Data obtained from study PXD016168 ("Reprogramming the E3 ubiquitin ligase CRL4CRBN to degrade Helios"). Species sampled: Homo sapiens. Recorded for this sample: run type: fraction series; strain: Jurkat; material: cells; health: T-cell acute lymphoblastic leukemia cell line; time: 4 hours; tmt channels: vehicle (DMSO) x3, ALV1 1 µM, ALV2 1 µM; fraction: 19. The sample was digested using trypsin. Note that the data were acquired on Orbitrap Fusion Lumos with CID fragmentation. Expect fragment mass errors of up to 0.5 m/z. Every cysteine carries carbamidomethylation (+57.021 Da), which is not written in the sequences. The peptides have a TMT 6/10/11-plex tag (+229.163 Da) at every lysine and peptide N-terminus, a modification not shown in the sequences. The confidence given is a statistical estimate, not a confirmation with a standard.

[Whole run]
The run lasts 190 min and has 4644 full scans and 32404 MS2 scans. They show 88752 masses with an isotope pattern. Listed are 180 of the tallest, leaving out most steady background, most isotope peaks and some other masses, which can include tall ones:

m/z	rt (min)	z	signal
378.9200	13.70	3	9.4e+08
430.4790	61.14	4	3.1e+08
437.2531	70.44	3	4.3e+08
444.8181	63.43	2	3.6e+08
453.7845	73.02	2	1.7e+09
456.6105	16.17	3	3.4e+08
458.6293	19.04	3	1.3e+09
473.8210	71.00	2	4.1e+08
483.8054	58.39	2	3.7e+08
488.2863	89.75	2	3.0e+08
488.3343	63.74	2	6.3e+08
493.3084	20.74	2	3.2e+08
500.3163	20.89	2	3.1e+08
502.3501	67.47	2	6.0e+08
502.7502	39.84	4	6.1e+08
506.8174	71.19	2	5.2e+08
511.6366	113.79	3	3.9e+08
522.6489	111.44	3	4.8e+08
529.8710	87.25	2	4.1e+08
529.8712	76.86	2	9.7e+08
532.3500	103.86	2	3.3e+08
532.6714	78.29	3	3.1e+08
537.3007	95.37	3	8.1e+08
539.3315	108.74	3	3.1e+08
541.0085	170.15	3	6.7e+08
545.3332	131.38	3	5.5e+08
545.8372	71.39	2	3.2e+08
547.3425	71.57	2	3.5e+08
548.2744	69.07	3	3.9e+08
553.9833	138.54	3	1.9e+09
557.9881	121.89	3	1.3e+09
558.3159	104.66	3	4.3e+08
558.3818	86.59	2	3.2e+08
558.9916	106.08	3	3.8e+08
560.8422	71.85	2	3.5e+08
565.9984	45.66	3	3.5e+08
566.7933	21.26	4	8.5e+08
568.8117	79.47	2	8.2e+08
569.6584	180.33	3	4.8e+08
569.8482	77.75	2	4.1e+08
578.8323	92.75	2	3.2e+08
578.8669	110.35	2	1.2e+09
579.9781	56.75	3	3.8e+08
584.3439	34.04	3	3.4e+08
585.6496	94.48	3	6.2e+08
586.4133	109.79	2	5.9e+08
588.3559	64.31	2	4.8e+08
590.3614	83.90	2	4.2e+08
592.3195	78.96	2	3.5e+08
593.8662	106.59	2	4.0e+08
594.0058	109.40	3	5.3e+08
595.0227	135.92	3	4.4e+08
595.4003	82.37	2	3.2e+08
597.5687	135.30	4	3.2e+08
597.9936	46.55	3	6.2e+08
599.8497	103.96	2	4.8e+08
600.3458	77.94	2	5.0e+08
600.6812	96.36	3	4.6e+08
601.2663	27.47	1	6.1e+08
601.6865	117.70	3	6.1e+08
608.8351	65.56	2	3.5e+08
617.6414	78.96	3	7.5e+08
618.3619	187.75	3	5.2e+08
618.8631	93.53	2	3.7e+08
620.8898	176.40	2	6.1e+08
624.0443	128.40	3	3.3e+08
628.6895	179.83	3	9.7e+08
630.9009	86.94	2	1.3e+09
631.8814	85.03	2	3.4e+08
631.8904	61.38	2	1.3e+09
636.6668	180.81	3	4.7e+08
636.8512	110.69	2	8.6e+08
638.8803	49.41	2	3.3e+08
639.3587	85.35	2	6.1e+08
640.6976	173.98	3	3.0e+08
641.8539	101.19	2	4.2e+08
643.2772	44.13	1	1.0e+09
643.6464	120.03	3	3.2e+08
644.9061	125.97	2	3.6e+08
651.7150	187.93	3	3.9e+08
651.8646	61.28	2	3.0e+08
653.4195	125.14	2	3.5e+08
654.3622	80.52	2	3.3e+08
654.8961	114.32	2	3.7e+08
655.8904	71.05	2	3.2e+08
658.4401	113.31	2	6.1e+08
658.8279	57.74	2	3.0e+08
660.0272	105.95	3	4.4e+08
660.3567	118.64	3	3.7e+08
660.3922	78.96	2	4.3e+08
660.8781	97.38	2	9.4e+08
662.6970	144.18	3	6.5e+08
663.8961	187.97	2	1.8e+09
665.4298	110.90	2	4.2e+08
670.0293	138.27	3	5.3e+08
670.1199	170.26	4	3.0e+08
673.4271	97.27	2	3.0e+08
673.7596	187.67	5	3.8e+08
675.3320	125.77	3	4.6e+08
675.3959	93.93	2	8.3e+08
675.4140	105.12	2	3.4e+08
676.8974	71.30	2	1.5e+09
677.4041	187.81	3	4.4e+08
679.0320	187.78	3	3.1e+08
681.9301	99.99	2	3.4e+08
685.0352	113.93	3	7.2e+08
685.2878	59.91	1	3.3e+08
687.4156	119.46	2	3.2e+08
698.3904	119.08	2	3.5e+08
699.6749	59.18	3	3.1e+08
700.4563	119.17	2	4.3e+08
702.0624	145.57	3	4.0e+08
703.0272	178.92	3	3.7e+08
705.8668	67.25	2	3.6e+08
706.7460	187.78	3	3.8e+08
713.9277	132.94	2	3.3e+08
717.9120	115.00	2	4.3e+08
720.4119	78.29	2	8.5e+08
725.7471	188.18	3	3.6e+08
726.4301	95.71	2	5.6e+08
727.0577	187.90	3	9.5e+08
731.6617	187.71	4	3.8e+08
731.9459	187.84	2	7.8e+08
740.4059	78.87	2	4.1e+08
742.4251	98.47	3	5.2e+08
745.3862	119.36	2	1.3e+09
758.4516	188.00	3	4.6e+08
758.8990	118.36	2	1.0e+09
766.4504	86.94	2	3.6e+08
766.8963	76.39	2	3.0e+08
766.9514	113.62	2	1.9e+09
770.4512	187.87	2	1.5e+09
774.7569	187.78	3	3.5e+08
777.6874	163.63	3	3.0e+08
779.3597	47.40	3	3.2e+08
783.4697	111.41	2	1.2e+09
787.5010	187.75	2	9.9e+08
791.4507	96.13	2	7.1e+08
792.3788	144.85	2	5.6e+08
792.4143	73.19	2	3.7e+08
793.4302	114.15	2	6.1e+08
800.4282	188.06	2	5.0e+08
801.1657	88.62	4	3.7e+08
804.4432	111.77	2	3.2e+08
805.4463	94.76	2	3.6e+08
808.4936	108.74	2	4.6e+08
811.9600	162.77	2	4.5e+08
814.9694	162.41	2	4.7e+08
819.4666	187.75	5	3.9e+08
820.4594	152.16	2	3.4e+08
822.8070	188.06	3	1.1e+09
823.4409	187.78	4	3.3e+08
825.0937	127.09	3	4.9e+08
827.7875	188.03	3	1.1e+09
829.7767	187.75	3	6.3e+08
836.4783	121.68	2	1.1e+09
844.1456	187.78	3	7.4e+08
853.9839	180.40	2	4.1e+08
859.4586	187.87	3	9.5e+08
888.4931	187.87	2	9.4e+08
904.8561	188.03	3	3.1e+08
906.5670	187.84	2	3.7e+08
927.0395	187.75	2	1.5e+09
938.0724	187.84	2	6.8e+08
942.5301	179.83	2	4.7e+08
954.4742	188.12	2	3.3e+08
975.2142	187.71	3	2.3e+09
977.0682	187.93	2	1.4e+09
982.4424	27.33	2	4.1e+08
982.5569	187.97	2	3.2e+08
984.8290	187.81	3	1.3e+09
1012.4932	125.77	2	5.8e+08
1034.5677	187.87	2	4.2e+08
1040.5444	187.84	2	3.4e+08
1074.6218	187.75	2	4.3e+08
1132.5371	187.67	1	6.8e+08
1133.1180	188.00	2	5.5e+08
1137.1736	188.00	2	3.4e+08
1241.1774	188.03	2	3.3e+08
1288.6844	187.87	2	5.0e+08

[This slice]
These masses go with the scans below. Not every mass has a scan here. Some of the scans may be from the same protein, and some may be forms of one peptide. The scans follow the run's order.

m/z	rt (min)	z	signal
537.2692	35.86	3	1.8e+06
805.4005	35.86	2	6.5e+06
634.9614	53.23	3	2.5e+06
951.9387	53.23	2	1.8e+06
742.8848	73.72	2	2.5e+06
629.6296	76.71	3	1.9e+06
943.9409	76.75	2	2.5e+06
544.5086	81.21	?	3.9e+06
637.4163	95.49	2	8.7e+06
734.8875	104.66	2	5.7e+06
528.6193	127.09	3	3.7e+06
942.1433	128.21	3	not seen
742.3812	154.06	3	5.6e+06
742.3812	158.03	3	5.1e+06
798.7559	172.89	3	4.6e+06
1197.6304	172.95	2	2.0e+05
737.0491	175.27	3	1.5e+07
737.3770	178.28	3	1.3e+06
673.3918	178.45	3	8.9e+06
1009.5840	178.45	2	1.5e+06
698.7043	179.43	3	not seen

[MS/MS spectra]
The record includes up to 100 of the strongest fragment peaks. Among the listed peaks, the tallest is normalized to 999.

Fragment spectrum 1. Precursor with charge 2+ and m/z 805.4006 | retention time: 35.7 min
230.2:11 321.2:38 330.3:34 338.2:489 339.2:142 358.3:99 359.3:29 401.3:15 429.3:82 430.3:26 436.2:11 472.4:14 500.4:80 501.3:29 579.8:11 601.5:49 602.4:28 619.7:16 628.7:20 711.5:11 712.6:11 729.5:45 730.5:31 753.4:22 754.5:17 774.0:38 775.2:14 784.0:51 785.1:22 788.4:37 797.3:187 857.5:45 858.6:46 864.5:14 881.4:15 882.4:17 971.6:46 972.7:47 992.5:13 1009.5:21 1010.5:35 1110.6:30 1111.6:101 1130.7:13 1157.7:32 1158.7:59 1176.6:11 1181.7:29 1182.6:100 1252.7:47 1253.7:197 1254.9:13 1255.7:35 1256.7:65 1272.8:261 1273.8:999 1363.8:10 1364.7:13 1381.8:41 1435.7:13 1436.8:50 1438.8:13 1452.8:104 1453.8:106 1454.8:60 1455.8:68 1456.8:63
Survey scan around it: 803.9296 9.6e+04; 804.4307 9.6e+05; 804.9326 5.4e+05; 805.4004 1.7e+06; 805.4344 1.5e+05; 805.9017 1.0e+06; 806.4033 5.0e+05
Fragment assignments: 338.2 [y2]; 753.4 [y5]; 1009.5 [y7]; 1110.6 [y8]; 1181.7 [y9]; 1252.7 [y10]; 358.3 [b1]; 429.3 [b2]; 500.4 [b3]; 601.5 [b4]; 729.5 [b5]; 857.5 [b6]; 971.6 [b7]; 1157.7 [b8]; 1272.8 [b9]; 1435.7 [b10]; 321.2 [y2-NH3]; 711.5 [b5-H2O]; 1255.7 [b9-NH3]; 330.3 [a1]; 401.3 [a2]; 472.4 [a3]; 797.3 [parent-NH3 2+]; 359.3 [b1 13C]; 430.3 [b2 13C]; 501.3 [b3 13C]
Matches:
* QAATQQNWDYR [almost certain]
From: DDB1- and CUL4-associated factor 11 (DCAF11, Q8TEB1)

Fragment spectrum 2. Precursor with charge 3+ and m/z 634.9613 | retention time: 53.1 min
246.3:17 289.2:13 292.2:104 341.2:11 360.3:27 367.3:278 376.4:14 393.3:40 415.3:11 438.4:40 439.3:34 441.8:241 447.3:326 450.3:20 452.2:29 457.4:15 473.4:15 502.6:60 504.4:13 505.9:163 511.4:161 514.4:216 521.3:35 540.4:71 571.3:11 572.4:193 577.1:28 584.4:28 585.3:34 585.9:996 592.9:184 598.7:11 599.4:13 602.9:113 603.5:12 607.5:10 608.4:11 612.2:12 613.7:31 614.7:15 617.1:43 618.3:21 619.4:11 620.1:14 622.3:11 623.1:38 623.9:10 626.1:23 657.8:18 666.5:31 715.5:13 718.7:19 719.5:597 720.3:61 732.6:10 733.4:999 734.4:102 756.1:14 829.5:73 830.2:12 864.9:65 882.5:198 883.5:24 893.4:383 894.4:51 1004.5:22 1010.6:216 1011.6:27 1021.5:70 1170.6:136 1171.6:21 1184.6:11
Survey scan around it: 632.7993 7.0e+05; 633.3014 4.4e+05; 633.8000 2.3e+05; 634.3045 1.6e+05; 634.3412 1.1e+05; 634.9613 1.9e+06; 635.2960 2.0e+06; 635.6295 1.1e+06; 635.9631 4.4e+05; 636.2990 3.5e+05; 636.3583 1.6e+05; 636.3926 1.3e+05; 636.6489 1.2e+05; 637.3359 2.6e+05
Fragment assignments: 393.3 [y3]; 521.3 [y4]; 733.4 [y6]; 367.3 [y6 2+]; 893.4 [y7]; 447.3 [y7 2+]; 1021.5 [y8]; 511.4 [y8 2+]; 1184.6 [y9]; 592.9 [y9 2+]; 666.5 [y10 2+]; 572.4 [b3]; 719.5 [b4]; 882.5 [b5]; 441.8 [b5 2+]; 1010.6 [b6]; 505.9 [b6 2+]; 1170.6 [b7]; 585.9 [b7 2+]; 829.5 [b11 2+]; 864.9 [b12 2+]; 618.3 [y5-H2O]; 438.4 [y7-H2O 2+]; 1004.5 [y8-NH3]; 619.4 [y5-H2O 13C]; 720.3 [b4 13C]; 734.4 [y6 13C]; 883.5 [b5 13C]; 894.4 [y7 13C]; 1011.6 [b6 13C]; 1171.6 [b7 13C]
Matches:
* NEVFYQCPDQM[+15.9949]AR [almost certain]
From: F-box only protein 3 (FBXO3, Q9UK99)

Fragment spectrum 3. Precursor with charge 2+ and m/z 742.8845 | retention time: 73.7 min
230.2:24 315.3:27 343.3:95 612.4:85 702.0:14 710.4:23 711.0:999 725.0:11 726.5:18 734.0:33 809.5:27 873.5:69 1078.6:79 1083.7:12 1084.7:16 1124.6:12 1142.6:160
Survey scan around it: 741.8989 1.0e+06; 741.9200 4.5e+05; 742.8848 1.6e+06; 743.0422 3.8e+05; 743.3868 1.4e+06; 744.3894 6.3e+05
Fragment assignments: 873.5 [y7]; 1142.6 [y10]; 343.3 [b1]; 612.4 [b4]; 1124.6 [y10-H2O]; 315.3 [a1]; 734.0 [parent-H2O 2+]
Matches:
* LPGDSSLM[+15.9949]TYR [about even]
From: DDB1- and CUL4-associated factor 11 (DCAF11, Q8TEB1), if the peptide is right

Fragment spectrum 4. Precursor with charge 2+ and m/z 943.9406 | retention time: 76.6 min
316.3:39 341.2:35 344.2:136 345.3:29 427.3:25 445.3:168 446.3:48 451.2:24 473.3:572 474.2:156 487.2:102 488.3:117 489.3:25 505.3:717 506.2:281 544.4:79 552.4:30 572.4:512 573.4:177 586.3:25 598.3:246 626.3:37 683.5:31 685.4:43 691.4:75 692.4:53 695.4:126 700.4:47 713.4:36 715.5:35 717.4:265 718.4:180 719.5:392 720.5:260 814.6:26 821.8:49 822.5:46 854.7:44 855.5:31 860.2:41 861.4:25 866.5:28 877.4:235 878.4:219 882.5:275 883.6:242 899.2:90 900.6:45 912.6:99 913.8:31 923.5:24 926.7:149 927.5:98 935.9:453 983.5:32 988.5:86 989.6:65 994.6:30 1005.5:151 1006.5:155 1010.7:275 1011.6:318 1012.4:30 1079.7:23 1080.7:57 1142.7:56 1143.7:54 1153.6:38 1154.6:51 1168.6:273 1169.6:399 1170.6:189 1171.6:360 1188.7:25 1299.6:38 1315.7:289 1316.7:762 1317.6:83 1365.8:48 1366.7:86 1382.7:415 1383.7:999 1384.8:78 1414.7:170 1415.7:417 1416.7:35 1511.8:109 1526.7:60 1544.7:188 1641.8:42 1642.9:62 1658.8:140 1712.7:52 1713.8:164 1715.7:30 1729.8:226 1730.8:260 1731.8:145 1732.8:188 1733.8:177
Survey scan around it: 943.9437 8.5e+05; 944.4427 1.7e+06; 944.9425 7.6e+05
Relative to scan 2, this peptide measures about 16.00 Da lighter. Recurring here: scan 2's b3, b4, b5 and b6. Moved by the same mass: scan 2's y4 to 505.3, y6 to 717.4, y7 to 877.4, y8 to 1005.5, y9 to 1168.6.
Fragment assignments: 505.3 [y4]; 717.4 [y6]; 877.4 [y7]; 1005.5 [y8]; 1168.6 [y9]; 1315.7 [y10]; 1414.7 [y11]; 344.2 [b1]; 473.3 [b2]; 572.4 [b3]; 719.5 [b4]; 882.5 [b5]; 1010.7 [b6]; 1382.7 [b9]; 1641.8 [b11]; 1712.7 [b12]; 487.2 [y4-H2O]; 488.3 [y4-NH3]; 700.4 [y6-NH3]; 988.5 [y8-NH3]; 1526.7 [y12-NH3]; 1153.6 [b7-NH3]; 1365.8 [b9-NH3]; 316.3 [a1]; 445.3 [a2]; 544.4 [a3]; 691.4 [a4]; 854.7 [a5]; 935.9 [parent-NH3 2+]; 474.2 [b2 13C]; 489.3 [y4-NH3 13C]; 506.2 [y4 13C]; 573.4 [b3 13C]; 989.6 [y8-NH3 13C]
Matches:
* NEVFYQCPDQMAR [almost certain]
From: F-box only protein 3 (FBXO3, Q9UK99)

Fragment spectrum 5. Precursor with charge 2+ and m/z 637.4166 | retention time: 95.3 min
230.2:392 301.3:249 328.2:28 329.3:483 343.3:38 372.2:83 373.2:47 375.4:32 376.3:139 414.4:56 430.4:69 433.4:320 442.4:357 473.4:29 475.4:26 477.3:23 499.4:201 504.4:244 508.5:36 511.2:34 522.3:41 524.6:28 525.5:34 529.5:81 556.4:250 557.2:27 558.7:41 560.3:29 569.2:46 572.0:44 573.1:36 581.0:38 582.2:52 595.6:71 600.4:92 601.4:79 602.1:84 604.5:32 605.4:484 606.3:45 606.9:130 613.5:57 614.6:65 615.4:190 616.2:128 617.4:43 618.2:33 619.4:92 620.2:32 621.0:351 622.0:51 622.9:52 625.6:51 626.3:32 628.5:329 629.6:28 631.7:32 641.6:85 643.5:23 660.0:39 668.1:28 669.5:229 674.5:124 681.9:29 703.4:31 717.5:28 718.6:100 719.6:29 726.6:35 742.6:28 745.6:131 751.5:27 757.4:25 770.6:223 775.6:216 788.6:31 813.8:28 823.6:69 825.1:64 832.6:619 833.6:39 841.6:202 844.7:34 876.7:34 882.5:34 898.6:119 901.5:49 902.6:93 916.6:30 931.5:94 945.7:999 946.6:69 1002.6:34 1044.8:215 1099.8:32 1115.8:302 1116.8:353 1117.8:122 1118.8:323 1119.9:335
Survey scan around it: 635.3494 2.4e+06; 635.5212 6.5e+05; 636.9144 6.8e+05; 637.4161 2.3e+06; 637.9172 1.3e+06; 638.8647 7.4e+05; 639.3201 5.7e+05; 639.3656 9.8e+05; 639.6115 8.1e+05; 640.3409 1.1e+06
Fragment assignments: 376.3 [y1]; 433.4 [y2]; 504.4 [y3]; 605.4 [y4]; 718.6 [y5]; 775.6 [y6]; 832.6 [y7]; 945.7 [y8]; 329.3 [b1]; 442.4 [b2]; 499.4 [b3]; 556.4 [b4]; 669.5 [b5]; 770.6 [b6]; 841.6 [b7]; 898.6 [b8]; 823.6 [b7-H2O]; 301.3 [a1]; 414.4 [a2]; 628.5 [parent-H2O 2+]; 557.2 [b4 13C]; 606.3 [y4 13C]; 719.6 [y5 13C]; 833.6 [y7 13C]; 946.6 [y8 13C]
Matches:
* VLGGITAGK [almost certain]
From: BLOC-2 complex member HPS6 (HPS6, Q86YV9)

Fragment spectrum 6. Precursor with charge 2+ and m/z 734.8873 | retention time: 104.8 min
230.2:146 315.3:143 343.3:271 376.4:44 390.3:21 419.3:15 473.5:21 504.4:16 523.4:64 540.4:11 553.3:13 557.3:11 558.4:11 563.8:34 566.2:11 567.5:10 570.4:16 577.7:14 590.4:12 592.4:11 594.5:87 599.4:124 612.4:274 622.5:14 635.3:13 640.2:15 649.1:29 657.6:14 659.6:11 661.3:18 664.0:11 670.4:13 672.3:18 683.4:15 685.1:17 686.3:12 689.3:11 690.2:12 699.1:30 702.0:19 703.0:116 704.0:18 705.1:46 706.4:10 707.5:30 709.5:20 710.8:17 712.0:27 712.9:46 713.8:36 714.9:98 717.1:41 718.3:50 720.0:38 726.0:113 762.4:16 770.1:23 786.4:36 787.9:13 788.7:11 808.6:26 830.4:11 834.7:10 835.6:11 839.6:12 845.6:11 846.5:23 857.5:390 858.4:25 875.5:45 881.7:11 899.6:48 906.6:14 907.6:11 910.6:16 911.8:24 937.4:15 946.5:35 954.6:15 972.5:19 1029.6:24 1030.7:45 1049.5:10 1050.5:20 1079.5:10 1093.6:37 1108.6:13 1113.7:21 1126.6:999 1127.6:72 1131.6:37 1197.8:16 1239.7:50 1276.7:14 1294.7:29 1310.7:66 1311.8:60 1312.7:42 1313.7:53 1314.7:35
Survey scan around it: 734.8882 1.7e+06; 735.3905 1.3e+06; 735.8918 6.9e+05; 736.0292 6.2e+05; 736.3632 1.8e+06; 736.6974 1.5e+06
Fragment assignments: 857.5 [y7]; 1029.6 [y9]; 1126.6 [y10]; 563.8 [y10 2+]; 343.3 [b1]; 612.4 [b4]; 786.4 [b6]; 899.6 [b7]; 1030.7 [b8]; 1131.6 [b9]; 1294.7 [b10]; 594.5 [b4-H2O]; 1113.7 [b9-H2O]; 315.3 [a1]; 726.0 [parent-H2O 2+]; 858.4 [y7 13C]; 1127.6 [y10 13C]
Matches:
* LPGDSSLMTYR [almost certain]
From: DDB1- and CUL4-associated factor 11 (DCAF11, Q8TEB1)

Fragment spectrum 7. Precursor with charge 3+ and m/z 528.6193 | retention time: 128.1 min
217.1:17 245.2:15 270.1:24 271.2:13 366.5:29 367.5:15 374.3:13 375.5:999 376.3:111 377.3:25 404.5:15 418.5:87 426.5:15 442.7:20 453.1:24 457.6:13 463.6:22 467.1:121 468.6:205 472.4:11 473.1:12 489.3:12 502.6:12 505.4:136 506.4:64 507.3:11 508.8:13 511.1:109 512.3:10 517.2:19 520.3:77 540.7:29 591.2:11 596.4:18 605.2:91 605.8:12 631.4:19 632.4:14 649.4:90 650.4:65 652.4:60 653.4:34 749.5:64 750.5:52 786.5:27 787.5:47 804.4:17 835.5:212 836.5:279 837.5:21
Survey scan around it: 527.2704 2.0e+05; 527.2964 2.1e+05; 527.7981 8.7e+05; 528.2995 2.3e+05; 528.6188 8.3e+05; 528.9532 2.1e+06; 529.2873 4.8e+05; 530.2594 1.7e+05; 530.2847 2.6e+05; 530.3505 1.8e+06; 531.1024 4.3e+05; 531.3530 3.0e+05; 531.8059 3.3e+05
Fragment assignments: none
Matches: no peptide assigned

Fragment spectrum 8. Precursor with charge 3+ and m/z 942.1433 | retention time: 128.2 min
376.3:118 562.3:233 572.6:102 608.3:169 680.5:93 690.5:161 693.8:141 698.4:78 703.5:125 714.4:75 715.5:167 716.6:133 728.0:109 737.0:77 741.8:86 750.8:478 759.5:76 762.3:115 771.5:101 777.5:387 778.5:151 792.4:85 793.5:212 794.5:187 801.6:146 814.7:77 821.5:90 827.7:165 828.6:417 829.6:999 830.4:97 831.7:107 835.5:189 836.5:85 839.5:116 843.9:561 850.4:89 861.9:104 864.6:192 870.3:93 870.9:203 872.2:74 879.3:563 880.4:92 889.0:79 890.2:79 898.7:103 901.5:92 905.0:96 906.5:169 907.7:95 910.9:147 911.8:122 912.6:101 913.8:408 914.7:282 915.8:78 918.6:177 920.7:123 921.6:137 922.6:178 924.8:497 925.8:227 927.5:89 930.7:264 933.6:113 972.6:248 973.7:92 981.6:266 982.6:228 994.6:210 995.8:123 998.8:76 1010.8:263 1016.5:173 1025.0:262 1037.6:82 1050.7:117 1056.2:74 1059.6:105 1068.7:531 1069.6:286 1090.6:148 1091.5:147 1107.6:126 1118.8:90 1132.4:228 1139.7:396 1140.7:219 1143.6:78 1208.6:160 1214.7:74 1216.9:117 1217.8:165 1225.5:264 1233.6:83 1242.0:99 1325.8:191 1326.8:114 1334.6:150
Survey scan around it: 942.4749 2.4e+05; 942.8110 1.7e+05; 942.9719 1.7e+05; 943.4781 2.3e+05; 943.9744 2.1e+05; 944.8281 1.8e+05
Fragment assignments: 376.3 [y1]; 562.3 [y3]; 690.5 [y4]; 924.8 [y6]; 981.6 [y7]; 1068.7 [y8]; 1139.7 [y9]; 1325.8 [y10]; 898.7 [y16 2+]; 1242.0 [y22 2+]; 835.5 [b5]; 972.6 [b6]; 1143.6 [b9]; 572.6 [b9 2+]; 1214.7 [b10]; 750.8 [b13 2+]; 843.9 [b14 2+]; 879.3 [b15 2+]; 922.6 [b16 2+]; 1132.4 [b20 2+]; 759.5 [y5-H2O]; 906.5 [y6-H2O]; 913.8 [b16-H2O 2+]; 777.5 [y5 or y12 2+]; 870.3 [y15 2+ or b15-H2O 2+]; 836.5 [b5 13C]; 907.7 [y6-H2O 13C]; 925.8 [y6 13C]; 973.7 [b6 13C]; 1069.6 [y8 13C]; 1140.7 [y9 13C]; 1326.8 [y10 13C]
Matches:
* IYLSEHGGGAGNNWASGFSQGEK [almost certain]
From: Tubulin gamma-1 chain (TUBG1, P23258) (or a close relative)

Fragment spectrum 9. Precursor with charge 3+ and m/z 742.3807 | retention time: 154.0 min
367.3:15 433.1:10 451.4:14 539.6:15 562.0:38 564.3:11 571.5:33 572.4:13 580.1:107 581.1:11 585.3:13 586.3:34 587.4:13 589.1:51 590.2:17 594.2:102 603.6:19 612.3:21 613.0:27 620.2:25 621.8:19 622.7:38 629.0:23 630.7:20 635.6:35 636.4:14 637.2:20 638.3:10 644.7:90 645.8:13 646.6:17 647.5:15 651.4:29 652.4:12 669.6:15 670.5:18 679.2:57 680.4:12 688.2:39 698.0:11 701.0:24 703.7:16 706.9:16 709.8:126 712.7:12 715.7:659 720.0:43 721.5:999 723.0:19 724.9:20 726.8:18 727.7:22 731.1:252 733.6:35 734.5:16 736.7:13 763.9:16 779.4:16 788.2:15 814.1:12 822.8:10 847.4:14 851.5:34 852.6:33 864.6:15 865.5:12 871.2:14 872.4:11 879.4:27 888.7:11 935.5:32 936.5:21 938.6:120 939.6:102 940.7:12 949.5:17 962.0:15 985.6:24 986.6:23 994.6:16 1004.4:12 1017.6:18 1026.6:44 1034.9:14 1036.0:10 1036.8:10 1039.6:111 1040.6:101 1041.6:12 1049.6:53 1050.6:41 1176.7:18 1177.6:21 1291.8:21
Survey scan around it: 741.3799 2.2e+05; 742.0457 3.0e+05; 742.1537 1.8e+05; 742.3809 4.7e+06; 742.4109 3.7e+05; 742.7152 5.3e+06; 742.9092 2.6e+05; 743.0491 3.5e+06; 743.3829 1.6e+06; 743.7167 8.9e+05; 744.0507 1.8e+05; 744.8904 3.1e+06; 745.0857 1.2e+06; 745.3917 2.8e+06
Fragment assignments: 651.4 [y5]; 851.5 [y7]; 938.6 [y8]; 1039.6 [y9]; 589.1 [y10 2+]; 586.3 [b4]; 733.6 [b5]; 935.5 [b7]; 1049.6 [b8]; 594.2 [b9 2+]; 644.7 [b10 2+]; 580.1 [y10-H2O 2+]; 587.4 [b4 13C]; 652.4 [y5 13C]; 734.5 [b5 13C]; 936.5 [b7 13C]; 1050.6 [b8 13C]
Matches:
* VSGLM[+15.9949]MANHTSISSLFER [highly likely]
* VSGLMM[+15.9949]ANHTSISSLFER [less likely]
Positional isomers that this scan does not fully resolve.
From: Tubulin gamma-1 chain (TUBG1, P23258)

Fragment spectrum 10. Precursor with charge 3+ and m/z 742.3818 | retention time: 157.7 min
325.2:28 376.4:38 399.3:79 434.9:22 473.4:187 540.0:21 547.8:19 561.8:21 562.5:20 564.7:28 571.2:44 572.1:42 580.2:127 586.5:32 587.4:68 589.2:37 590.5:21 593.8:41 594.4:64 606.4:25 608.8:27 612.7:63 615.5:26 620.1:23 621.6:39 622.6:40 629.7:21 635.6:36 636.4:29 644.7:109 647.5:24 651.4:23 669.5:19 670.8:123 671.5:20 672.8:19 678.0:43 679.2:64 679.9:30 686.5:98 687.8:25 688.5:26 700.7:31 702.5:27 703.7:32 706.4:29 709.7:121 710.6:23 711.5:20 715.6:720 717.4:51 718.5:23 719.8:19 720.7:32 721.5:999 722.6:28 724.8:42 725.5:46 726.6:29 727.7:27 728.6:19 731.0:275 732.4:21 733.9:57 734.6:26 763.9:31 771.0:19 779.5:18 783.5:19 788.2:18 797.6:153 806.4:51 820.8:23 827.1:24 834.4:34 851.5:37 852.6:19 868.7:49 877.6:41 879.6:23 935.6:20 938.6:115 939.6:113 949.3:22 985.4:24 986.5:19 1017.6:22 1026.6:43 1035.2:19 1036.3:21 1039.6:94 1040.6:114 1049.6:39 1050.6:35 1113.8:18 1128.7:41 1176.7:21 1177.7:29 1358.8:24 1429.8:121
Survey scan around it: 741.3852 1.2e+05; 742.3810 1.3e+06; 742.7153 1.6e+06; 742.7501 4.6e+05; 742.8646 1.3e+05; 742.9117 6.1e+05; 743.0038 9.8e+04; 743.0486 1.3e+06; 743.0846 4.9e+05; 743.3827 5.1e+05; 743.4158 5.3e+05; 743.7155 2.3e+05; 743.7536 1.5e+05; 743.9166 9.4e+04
Same precursor as scan 9, but 4 min later. A modification may sit on another residue here, which would move the fragments between the two sites. Recurring here: that scan's b4, b7, b8, b10 2+, y5, y7, y8 and y9.
Fragment assignments: 651.4 [y5]; 851.5 [y7]; 938.6 [y8]; 1039.6 [y9]; 1176.7 [y10]; 473.4 [b3]; 586.5 [b4]; 717.4 [b5]; 935.6 [b7]; 1049.6 [b8]; 644.7 [b10 2+]; 721.5 [y6-NH3]; 580.2 [y10-H2O 2+ or y10-NH3 2+]; 718.5 [b5 13C]; 722.6 [y6-NH3 13C]; 852.6 [y7 13C]
Matches:
* VSGLMM[+15.9949]ANHTSISSLFER [highly likely]
* VSGLM[+15.9949]MANHTSISSLFER [less likely]
Positional isomers that this scan does not fully resolve.
From: Tubulin gamma-1 chain (TUBG1, P23258)

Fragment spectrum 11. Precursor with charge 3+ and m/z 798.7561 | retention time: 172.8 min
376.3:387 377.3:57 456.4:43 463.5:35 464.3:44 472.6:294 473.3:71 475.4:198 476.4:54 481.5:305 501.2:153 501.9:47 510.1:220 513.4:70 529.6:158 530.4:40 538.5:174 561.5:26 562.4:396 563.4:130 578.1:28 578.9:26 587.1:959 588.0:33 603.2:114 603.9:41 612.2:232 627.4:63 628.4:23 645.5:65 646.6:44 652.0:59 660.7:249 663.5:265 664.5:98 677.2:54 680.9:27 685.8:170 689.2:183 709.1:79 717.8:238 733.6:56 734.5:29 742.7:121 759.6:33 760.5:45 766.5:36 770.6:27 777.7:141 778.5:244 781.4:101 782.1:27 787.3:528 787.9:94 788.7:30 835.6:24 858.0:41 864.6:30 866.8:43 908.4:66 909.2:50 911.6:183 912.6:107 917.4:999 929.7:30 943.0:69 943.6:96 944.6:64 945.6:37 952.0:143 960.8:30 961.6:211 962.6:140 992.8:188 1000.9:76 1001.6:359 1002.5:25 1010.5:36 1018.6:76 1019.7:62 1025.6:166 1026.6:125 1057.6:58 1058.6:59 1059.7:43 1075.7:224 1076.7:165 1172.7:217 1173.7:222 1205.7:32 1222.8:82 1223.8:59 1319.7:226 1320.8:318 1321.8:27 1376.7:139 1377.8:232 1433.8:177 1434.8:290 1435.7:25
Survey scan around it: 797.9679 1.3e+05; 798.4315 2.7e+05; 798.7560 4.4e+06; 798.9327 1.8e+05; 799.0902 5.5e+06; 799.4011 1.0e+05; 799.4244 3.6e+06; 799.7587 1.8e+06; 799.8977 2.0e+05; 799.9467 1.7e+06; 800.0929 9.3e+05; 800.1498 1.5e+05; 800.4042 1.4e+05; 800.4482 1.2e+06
Fragment assignments: 376.3 [y1]; 475.4 [y2]; 562.4 [y3]; 663.5 [y4]; 777.7 [y5]; 864.6 [y6]; 961.6 [y7]; 481.5 [y7 2+]; 1018.6 [y8]; 510.1 [y8 2+]; 1075.7 [y9]; 538.5 [y9 2+]; 1222.8 [y10]; 612.2 [y10 2+]; 685.8 [y11 2+]; 742.7 [y12 2+]; 464.3 [b2]; 627.4 [b3]; 911.6 [b6]; 1025.6 [b7]; 1172.7 [b8]; 587.1 [b8 2+]; 1319.7 [b9]; 660.7 [b9 2+]; 1376.7 [b10]; 689.2 [b10 2+]; 1433.8 [b11]; 717.8 [b11 2+]; 917.4 [b15 2+]; 645.5 [y4-H2O]; 759.6 [y5-H2O]; 760.5 [y5-NH3]; 943.6 [y7-H2O]; 1057.6 [y9-H2O]; 1058.6 [y9-NH3]; 529.6 [y9-H2O 2+]; 1205.7 [y10-NH3]; 781.4 [b5-NH3]; 377.3 [y1 13C]; 476.4 [y2 13C]; 563.4 [y3 13C]; 628.4 [b3 13C]; 664.5 [y4 13C]; 912.6 [b6 13C]; 962.6 [y7 13C]; 1019.7 [y8 13C]; 1026.6 [b7 13C]; 1059.7 [y9-NH3 13C]; 1076.7 [y9 13C]; 1223.8 [y10 13C]
Matches:
* AYYGNINFFGGPSNTSVK [almost certain]
From: DNA polymerase epsilon subunit 2 (POLE2, P56282)

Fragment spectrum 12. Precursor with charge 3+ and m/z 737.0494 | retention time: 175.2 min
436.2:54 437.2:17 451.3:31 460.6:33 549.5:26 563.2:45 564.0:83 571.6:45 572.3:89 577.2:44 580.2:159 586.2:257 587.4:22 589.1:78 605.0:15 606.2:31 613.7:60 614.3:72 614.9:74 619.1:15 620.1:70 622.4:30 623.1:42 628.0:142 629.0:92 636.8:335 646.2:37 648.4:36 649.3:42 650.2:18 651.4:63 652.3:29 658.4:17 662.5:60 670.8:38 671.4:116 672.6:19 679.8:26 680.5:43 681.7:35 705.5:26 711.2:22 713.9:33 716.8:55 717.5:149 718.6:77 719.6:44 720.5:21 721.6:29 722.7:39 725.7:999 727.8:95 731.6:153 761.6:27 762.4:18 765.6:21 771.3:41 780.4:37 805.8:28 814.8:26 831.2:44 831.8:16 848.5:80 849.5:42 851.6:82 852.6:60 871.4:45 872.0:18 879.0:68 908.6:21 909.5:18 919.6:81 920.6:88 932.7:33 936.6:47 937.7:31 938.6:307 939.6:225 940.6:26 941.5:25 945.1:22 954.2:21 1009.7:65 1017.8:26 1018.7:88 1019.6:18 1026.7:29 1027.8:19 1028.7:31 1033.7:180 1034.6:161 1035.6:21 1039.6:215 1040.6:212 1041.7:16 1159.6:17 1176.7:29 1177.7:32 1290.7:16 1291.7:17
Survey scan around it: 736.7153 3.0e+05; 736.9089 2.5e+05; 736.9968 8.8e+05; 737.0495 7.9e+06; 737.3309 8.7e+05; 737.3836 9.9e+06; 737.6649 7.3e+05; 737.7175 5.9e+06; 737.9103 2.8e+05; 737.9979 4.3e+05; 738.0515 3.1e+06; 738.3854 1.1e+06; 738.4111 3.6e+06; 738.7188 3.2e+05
Against scan 9, the neutral mass is about 15.99 Da lighter. Recurring here: that scan's y5, y7, y8 and y9. Shifted by that mass, divided by the ion's charge: that scan's b5 to 717.5, b7 to 919.6, b8 to 1033.7, b9 2+ to 586.2, b10 2+ to 636.8.
Fragment assignments: 451.3 [y3]; 651.4 [y5]; 851.6 [y7]; 938.6 [y8]; 1039.6 [y9]; 1176.7 [y10]; 1290.7 [y11]; 717.5 [b5]; 848.5 [b6]; 919.6 [b7]; 1033.7 [b8]; 586.2 [b9 2+]; 636.8 [b10 2+]; 920.6 [y8-H2O]; 652.3 [y5 13C]; 718.6 [b5 13C]; 849.5 [b6 13C]; 939.6 [y8 13C]
Matches:
* VSGLMMANHTSISSLFER [almost certain]
From: Tubulin gamma-1 chain (TUBG1, P23258)

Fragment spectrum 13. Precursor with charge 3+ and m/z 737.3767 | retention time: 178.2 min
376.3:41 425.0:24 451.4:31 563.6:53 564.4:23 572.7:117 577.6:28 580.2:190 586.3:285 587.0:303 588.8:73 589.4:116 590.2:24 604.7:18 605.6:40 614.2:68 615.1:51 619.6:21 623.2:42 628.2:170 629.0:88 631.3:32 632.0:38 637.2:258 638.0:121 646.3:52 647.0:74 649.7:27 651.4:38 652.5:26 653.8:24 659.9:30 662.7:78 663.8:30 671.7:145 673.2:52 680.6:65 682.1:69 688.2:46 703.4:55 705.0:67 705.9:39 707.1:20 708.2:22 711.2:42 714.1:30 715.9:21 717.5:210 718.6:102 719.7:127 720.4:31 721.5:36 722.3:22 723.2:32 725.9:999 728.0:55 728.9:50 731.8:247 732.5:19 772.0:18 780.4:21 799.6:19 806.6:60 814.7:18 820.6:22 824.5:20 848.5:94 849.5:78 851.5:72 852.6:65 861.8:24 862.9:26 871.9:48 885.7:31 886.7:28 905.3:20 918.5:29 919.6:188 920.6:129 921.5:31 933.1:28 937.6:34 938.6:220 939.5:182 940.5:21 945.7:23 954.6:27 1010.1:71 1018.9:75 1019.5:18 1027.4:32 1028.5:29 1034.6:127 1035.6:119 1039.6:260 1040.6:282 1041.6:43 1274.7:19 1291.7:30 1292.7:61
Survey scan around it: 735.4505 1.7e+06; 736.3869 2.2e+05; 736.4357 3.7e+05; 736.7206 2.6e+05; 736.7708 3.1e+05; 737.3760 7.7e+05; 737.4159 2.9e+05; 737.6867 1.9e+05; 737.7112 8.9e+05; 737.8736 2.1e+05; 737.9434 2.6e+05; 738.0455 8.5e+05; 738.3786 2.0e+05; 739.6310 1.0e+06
Relative to scan 12, this peptide measures about 0.98 Da heavier. Recurring here: scan 12's b6, b7, b10 2+, y3, y5, y7, y8 and y9.
Fragment assignments: 451.4 [y3]; 651.4 [y5]; 851.5 [y7]; 938.6 [y8]; 1039.6 [y9]; 1291.7 [y11]; 717.5 [b5]; 848.5 [b6]; 919.6 [b7]; 1034.6 [b8]; 637.2 [b10 2+]; 720.4 [y6-H2O]; 580.2 [y15 3+ or y10-H2O 2+]; 586.3 [b9 2+ or b4]; 628.2 [y17 3+ or b10-H2O 2+]; 731.8 [parent-H2O 3+]; 718.6 [b5 13C]
Matches:
* VSGLMMAN[+0.9840]HTSISSLFER [almost certain]
From: Tubulin gamma-1 chain (TUBG1, P23258)

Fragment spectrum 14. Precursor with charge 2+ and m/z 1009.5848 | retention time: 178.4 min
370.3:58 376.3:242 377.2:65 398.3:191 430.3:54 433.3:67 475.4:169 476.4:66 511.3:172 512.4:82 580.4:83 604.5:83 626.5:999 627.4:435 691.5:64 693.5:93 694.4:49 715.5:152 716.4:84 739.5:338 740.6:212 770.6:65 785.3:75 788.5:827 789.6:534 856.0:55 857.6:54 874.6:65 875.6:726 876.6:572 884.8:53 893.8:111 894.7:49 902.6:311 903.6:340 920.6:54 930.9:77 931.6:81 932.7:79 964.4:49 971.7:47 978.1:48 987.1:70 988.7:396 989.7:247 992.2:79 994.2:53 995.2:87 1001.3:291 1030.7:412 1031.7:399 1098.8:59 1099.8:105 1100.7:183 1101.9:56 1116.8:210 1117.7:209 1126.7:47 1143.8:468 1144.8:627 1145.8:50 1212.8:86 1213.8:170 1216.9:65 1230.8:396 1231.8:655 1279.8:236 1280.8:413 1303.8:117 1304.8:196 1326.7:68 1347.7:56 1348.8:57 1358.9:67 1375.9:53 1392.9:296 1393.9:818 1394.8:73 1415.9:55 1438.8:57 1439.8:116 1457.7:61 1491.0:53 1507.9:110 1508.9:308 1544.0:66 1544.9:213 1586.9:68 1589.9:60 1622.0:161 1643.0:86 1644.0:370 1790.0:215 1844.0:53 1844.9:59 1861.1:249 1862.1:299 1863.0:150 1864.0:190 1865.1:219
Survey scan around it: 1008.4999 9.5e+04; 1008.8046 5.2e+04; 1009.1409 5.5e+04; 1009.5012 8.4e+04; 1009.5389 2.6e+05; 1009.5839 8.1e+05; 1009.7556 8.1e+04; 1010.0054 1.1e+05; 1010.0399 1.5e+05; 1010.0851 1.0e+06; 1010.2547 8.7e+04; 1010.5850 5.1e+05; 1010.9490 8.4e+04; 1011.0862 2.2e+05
Fragment assignments: 376.3 [y1]; 475.4 [y2]; 604.5 [y3]; 691.5 [y4]; 788.5 [y5]; 875.6 [y6]; 988.7 [y7]; 1116.8 [y8]; 1279.8 [y9]; 1392.9 [y10]; 1507.9 [y11]; 398.3 [b2]; 511.3 [b3]; 626.5 [b4]; 739.5 [b5]; 902.6 [b6]; 1030.7 [b7]; 1143.8 [b8]; 1230.8 [b9]; 1544.0 [b12]; 1643.0 [b13]; 770.6 [y5-H2O]; 857.6 [y6-H2O]; 971.7 [y7-NH3]; 1098.8 [y8-H2O]; 1099.8 [y8-NH3]; 1375.9 [y10-NH3]; 1491.0 [y11-NH3]; 1126.7 [b8-NH3]; 1212.8 [b9-H2O]; 1213.8 [b9-NH3]; 370.3 [a2]; 874.6 [a6]; 377.2 [y1 13C]; 476.4 [y2 13C]; 627.4 [b4 13C]; 740.6 [b5 13C]; 789.6 [y5 13C]; 989.7 [y7 13C]
Matches:
* PALDLYQLSPSEVK [almost certain]
From: Phosphorylase b kinase regulatory subunit beta (PHKB, Q93100)

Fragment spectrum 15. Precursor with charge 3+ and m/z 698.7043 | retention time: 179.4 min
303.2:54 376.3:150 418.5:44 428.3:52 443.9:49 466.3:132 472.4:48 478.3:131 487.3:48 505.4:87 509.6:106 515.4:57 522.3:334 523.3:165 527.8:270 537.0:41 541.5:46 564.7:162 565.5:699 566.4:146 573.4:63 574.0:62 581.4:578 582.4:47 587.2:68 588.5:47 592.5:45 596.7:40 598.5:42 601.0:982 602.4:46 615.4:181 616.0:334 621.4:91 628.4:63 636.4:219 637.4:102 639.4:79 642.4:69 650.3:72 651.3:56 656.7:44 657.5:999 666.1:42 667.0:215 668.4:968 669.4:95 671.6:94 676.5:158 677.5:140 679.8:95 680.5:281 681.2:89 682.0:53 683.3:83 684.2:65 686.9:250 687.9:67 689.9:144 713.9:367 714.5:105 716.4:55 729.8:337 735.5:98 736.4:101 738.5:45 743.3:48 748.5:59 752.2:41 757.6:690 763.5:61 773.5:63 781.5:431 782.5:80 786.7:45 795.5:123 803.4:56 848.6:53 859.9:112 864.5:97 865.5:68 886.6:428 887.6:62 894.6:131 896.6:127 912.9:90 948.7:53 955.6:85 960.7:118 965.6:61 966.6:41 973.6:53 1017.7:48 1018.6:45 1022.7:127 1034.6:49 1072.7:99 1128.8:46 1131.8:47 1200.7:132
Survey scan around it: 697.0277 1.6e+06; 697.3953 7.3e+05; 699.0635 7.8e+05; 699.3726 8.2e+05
Fragment assignments: 303.2 [y2]; 466.3 [y3]; 581.4 [y4]; 668.4 [y5]; 781.5 [y6]; 894.6 [y7]; 965.6 [y8]; 1022.7 [y9]; 689.9 [y13 2+]; 716.4 [b4]; 773.5 [b5]; 886.6 [b6]; 973.6 [b7]; 1072.7 [b8]; 565.5 [b9 2+]; 1200.7 [b10]; 601.0 [b10 2+]; 657.5 [b11 2+]; 713.9 [b12 2+]; 757.6 [b13 2+]; 896.6 [b15 2+]; 960.7 [b16 2+]; 763.5 [y6-H2O]; 955.6 [b7-H2O]; 527.8 [b8-H2O 2+]; 582.4 [y4 13C]; 669.4 [y5 13C]; 782.5 [y6 13C]; 966.6 [y8 13C]
Matches:
* EEVEGISVGAILSDYQR [almost certain]
From: Diphthine--ammonia ligase (DPH6, Q7L8W6)

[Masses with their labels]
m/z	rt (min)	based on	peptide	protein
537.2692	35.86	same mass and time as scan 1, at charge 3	QAATQQNWDYR	DCAF11
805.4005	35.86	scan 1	QAATQQNWDYR	DCAF11
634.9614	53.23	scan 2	NEVFYQCPDQM[+15.9949]AR	FBXO3
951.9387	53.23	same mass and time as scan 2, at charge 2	NEVFYQCPDQM[+15.9949]AR	FBXO3
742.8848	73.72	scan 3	LPGDSSLM[+15.9949]TYR (uncertain)	DCAF11, if the peptide is right
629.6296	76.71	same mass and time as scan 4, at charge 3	NEVFYQCPDQMAR	FBXO3
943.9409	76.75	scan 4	NEVFYQCPDQMAR	FBXO3
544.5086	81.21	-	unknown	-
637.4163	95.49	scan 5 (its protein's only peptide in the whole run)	VLGGITAGK	HPS6 (rests on one peptide)
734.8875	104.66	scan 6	LPGDSSLMTYR	DCAF11
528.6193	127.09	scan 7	unknown	-
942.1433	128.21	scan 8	IYLSEHGGGAGNNWASGFSQGEK	TUBG1 (or a close relative)
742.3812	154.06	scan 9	VSGLM[+15.9949]MANHTSISSLFER (site uncertain)	TUBG1
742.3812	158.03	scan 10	VSGLMM[+15.9949]ANHTSISSLFER (site uncertain)	TUBG1
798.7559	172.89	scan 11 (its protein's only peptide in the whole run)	AYYGNINFFGGPSNTSVK	POLE2 (rests on one peptide)
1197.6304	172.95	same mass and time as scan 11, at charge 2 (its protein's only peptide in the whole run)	AYYGNINFFGGPSNTSVK	POLE2 (rests on one peptide)
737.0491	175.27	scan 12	VSGLMMANHTSISSLFER	TUBG1
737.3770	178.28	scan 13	VSGLMMAN[+0.9840]HTSISSLFER	TUBG1
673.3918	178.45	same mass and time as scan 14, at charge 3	PALDLYQLSPSEVK	PHKB
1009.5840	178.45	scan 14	PALDLYQLSPSEVK	PHKB
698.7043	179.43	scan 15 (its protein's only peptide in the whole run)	EEVEGISVGAILSDYQR	DPH6 (rests on one peptide)

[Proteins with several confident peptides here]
- Scans 1 and 6: 2 peptides of DDB1- and CUL4-associated factor 11 (DCAF11, Q8TEB1). These scans cover residues 398-408 and 422-432 of its 546 residues. Scan 3 may belong here too.
- Scans 8, 9, 10, 12 and 13: 2 peptides of Tubulin gamma-1 chain (TUBG1, P23258). These scans cover residues 91-113 and 373-390 of its 451 residues. 1 of the peptides could also come from a close relative.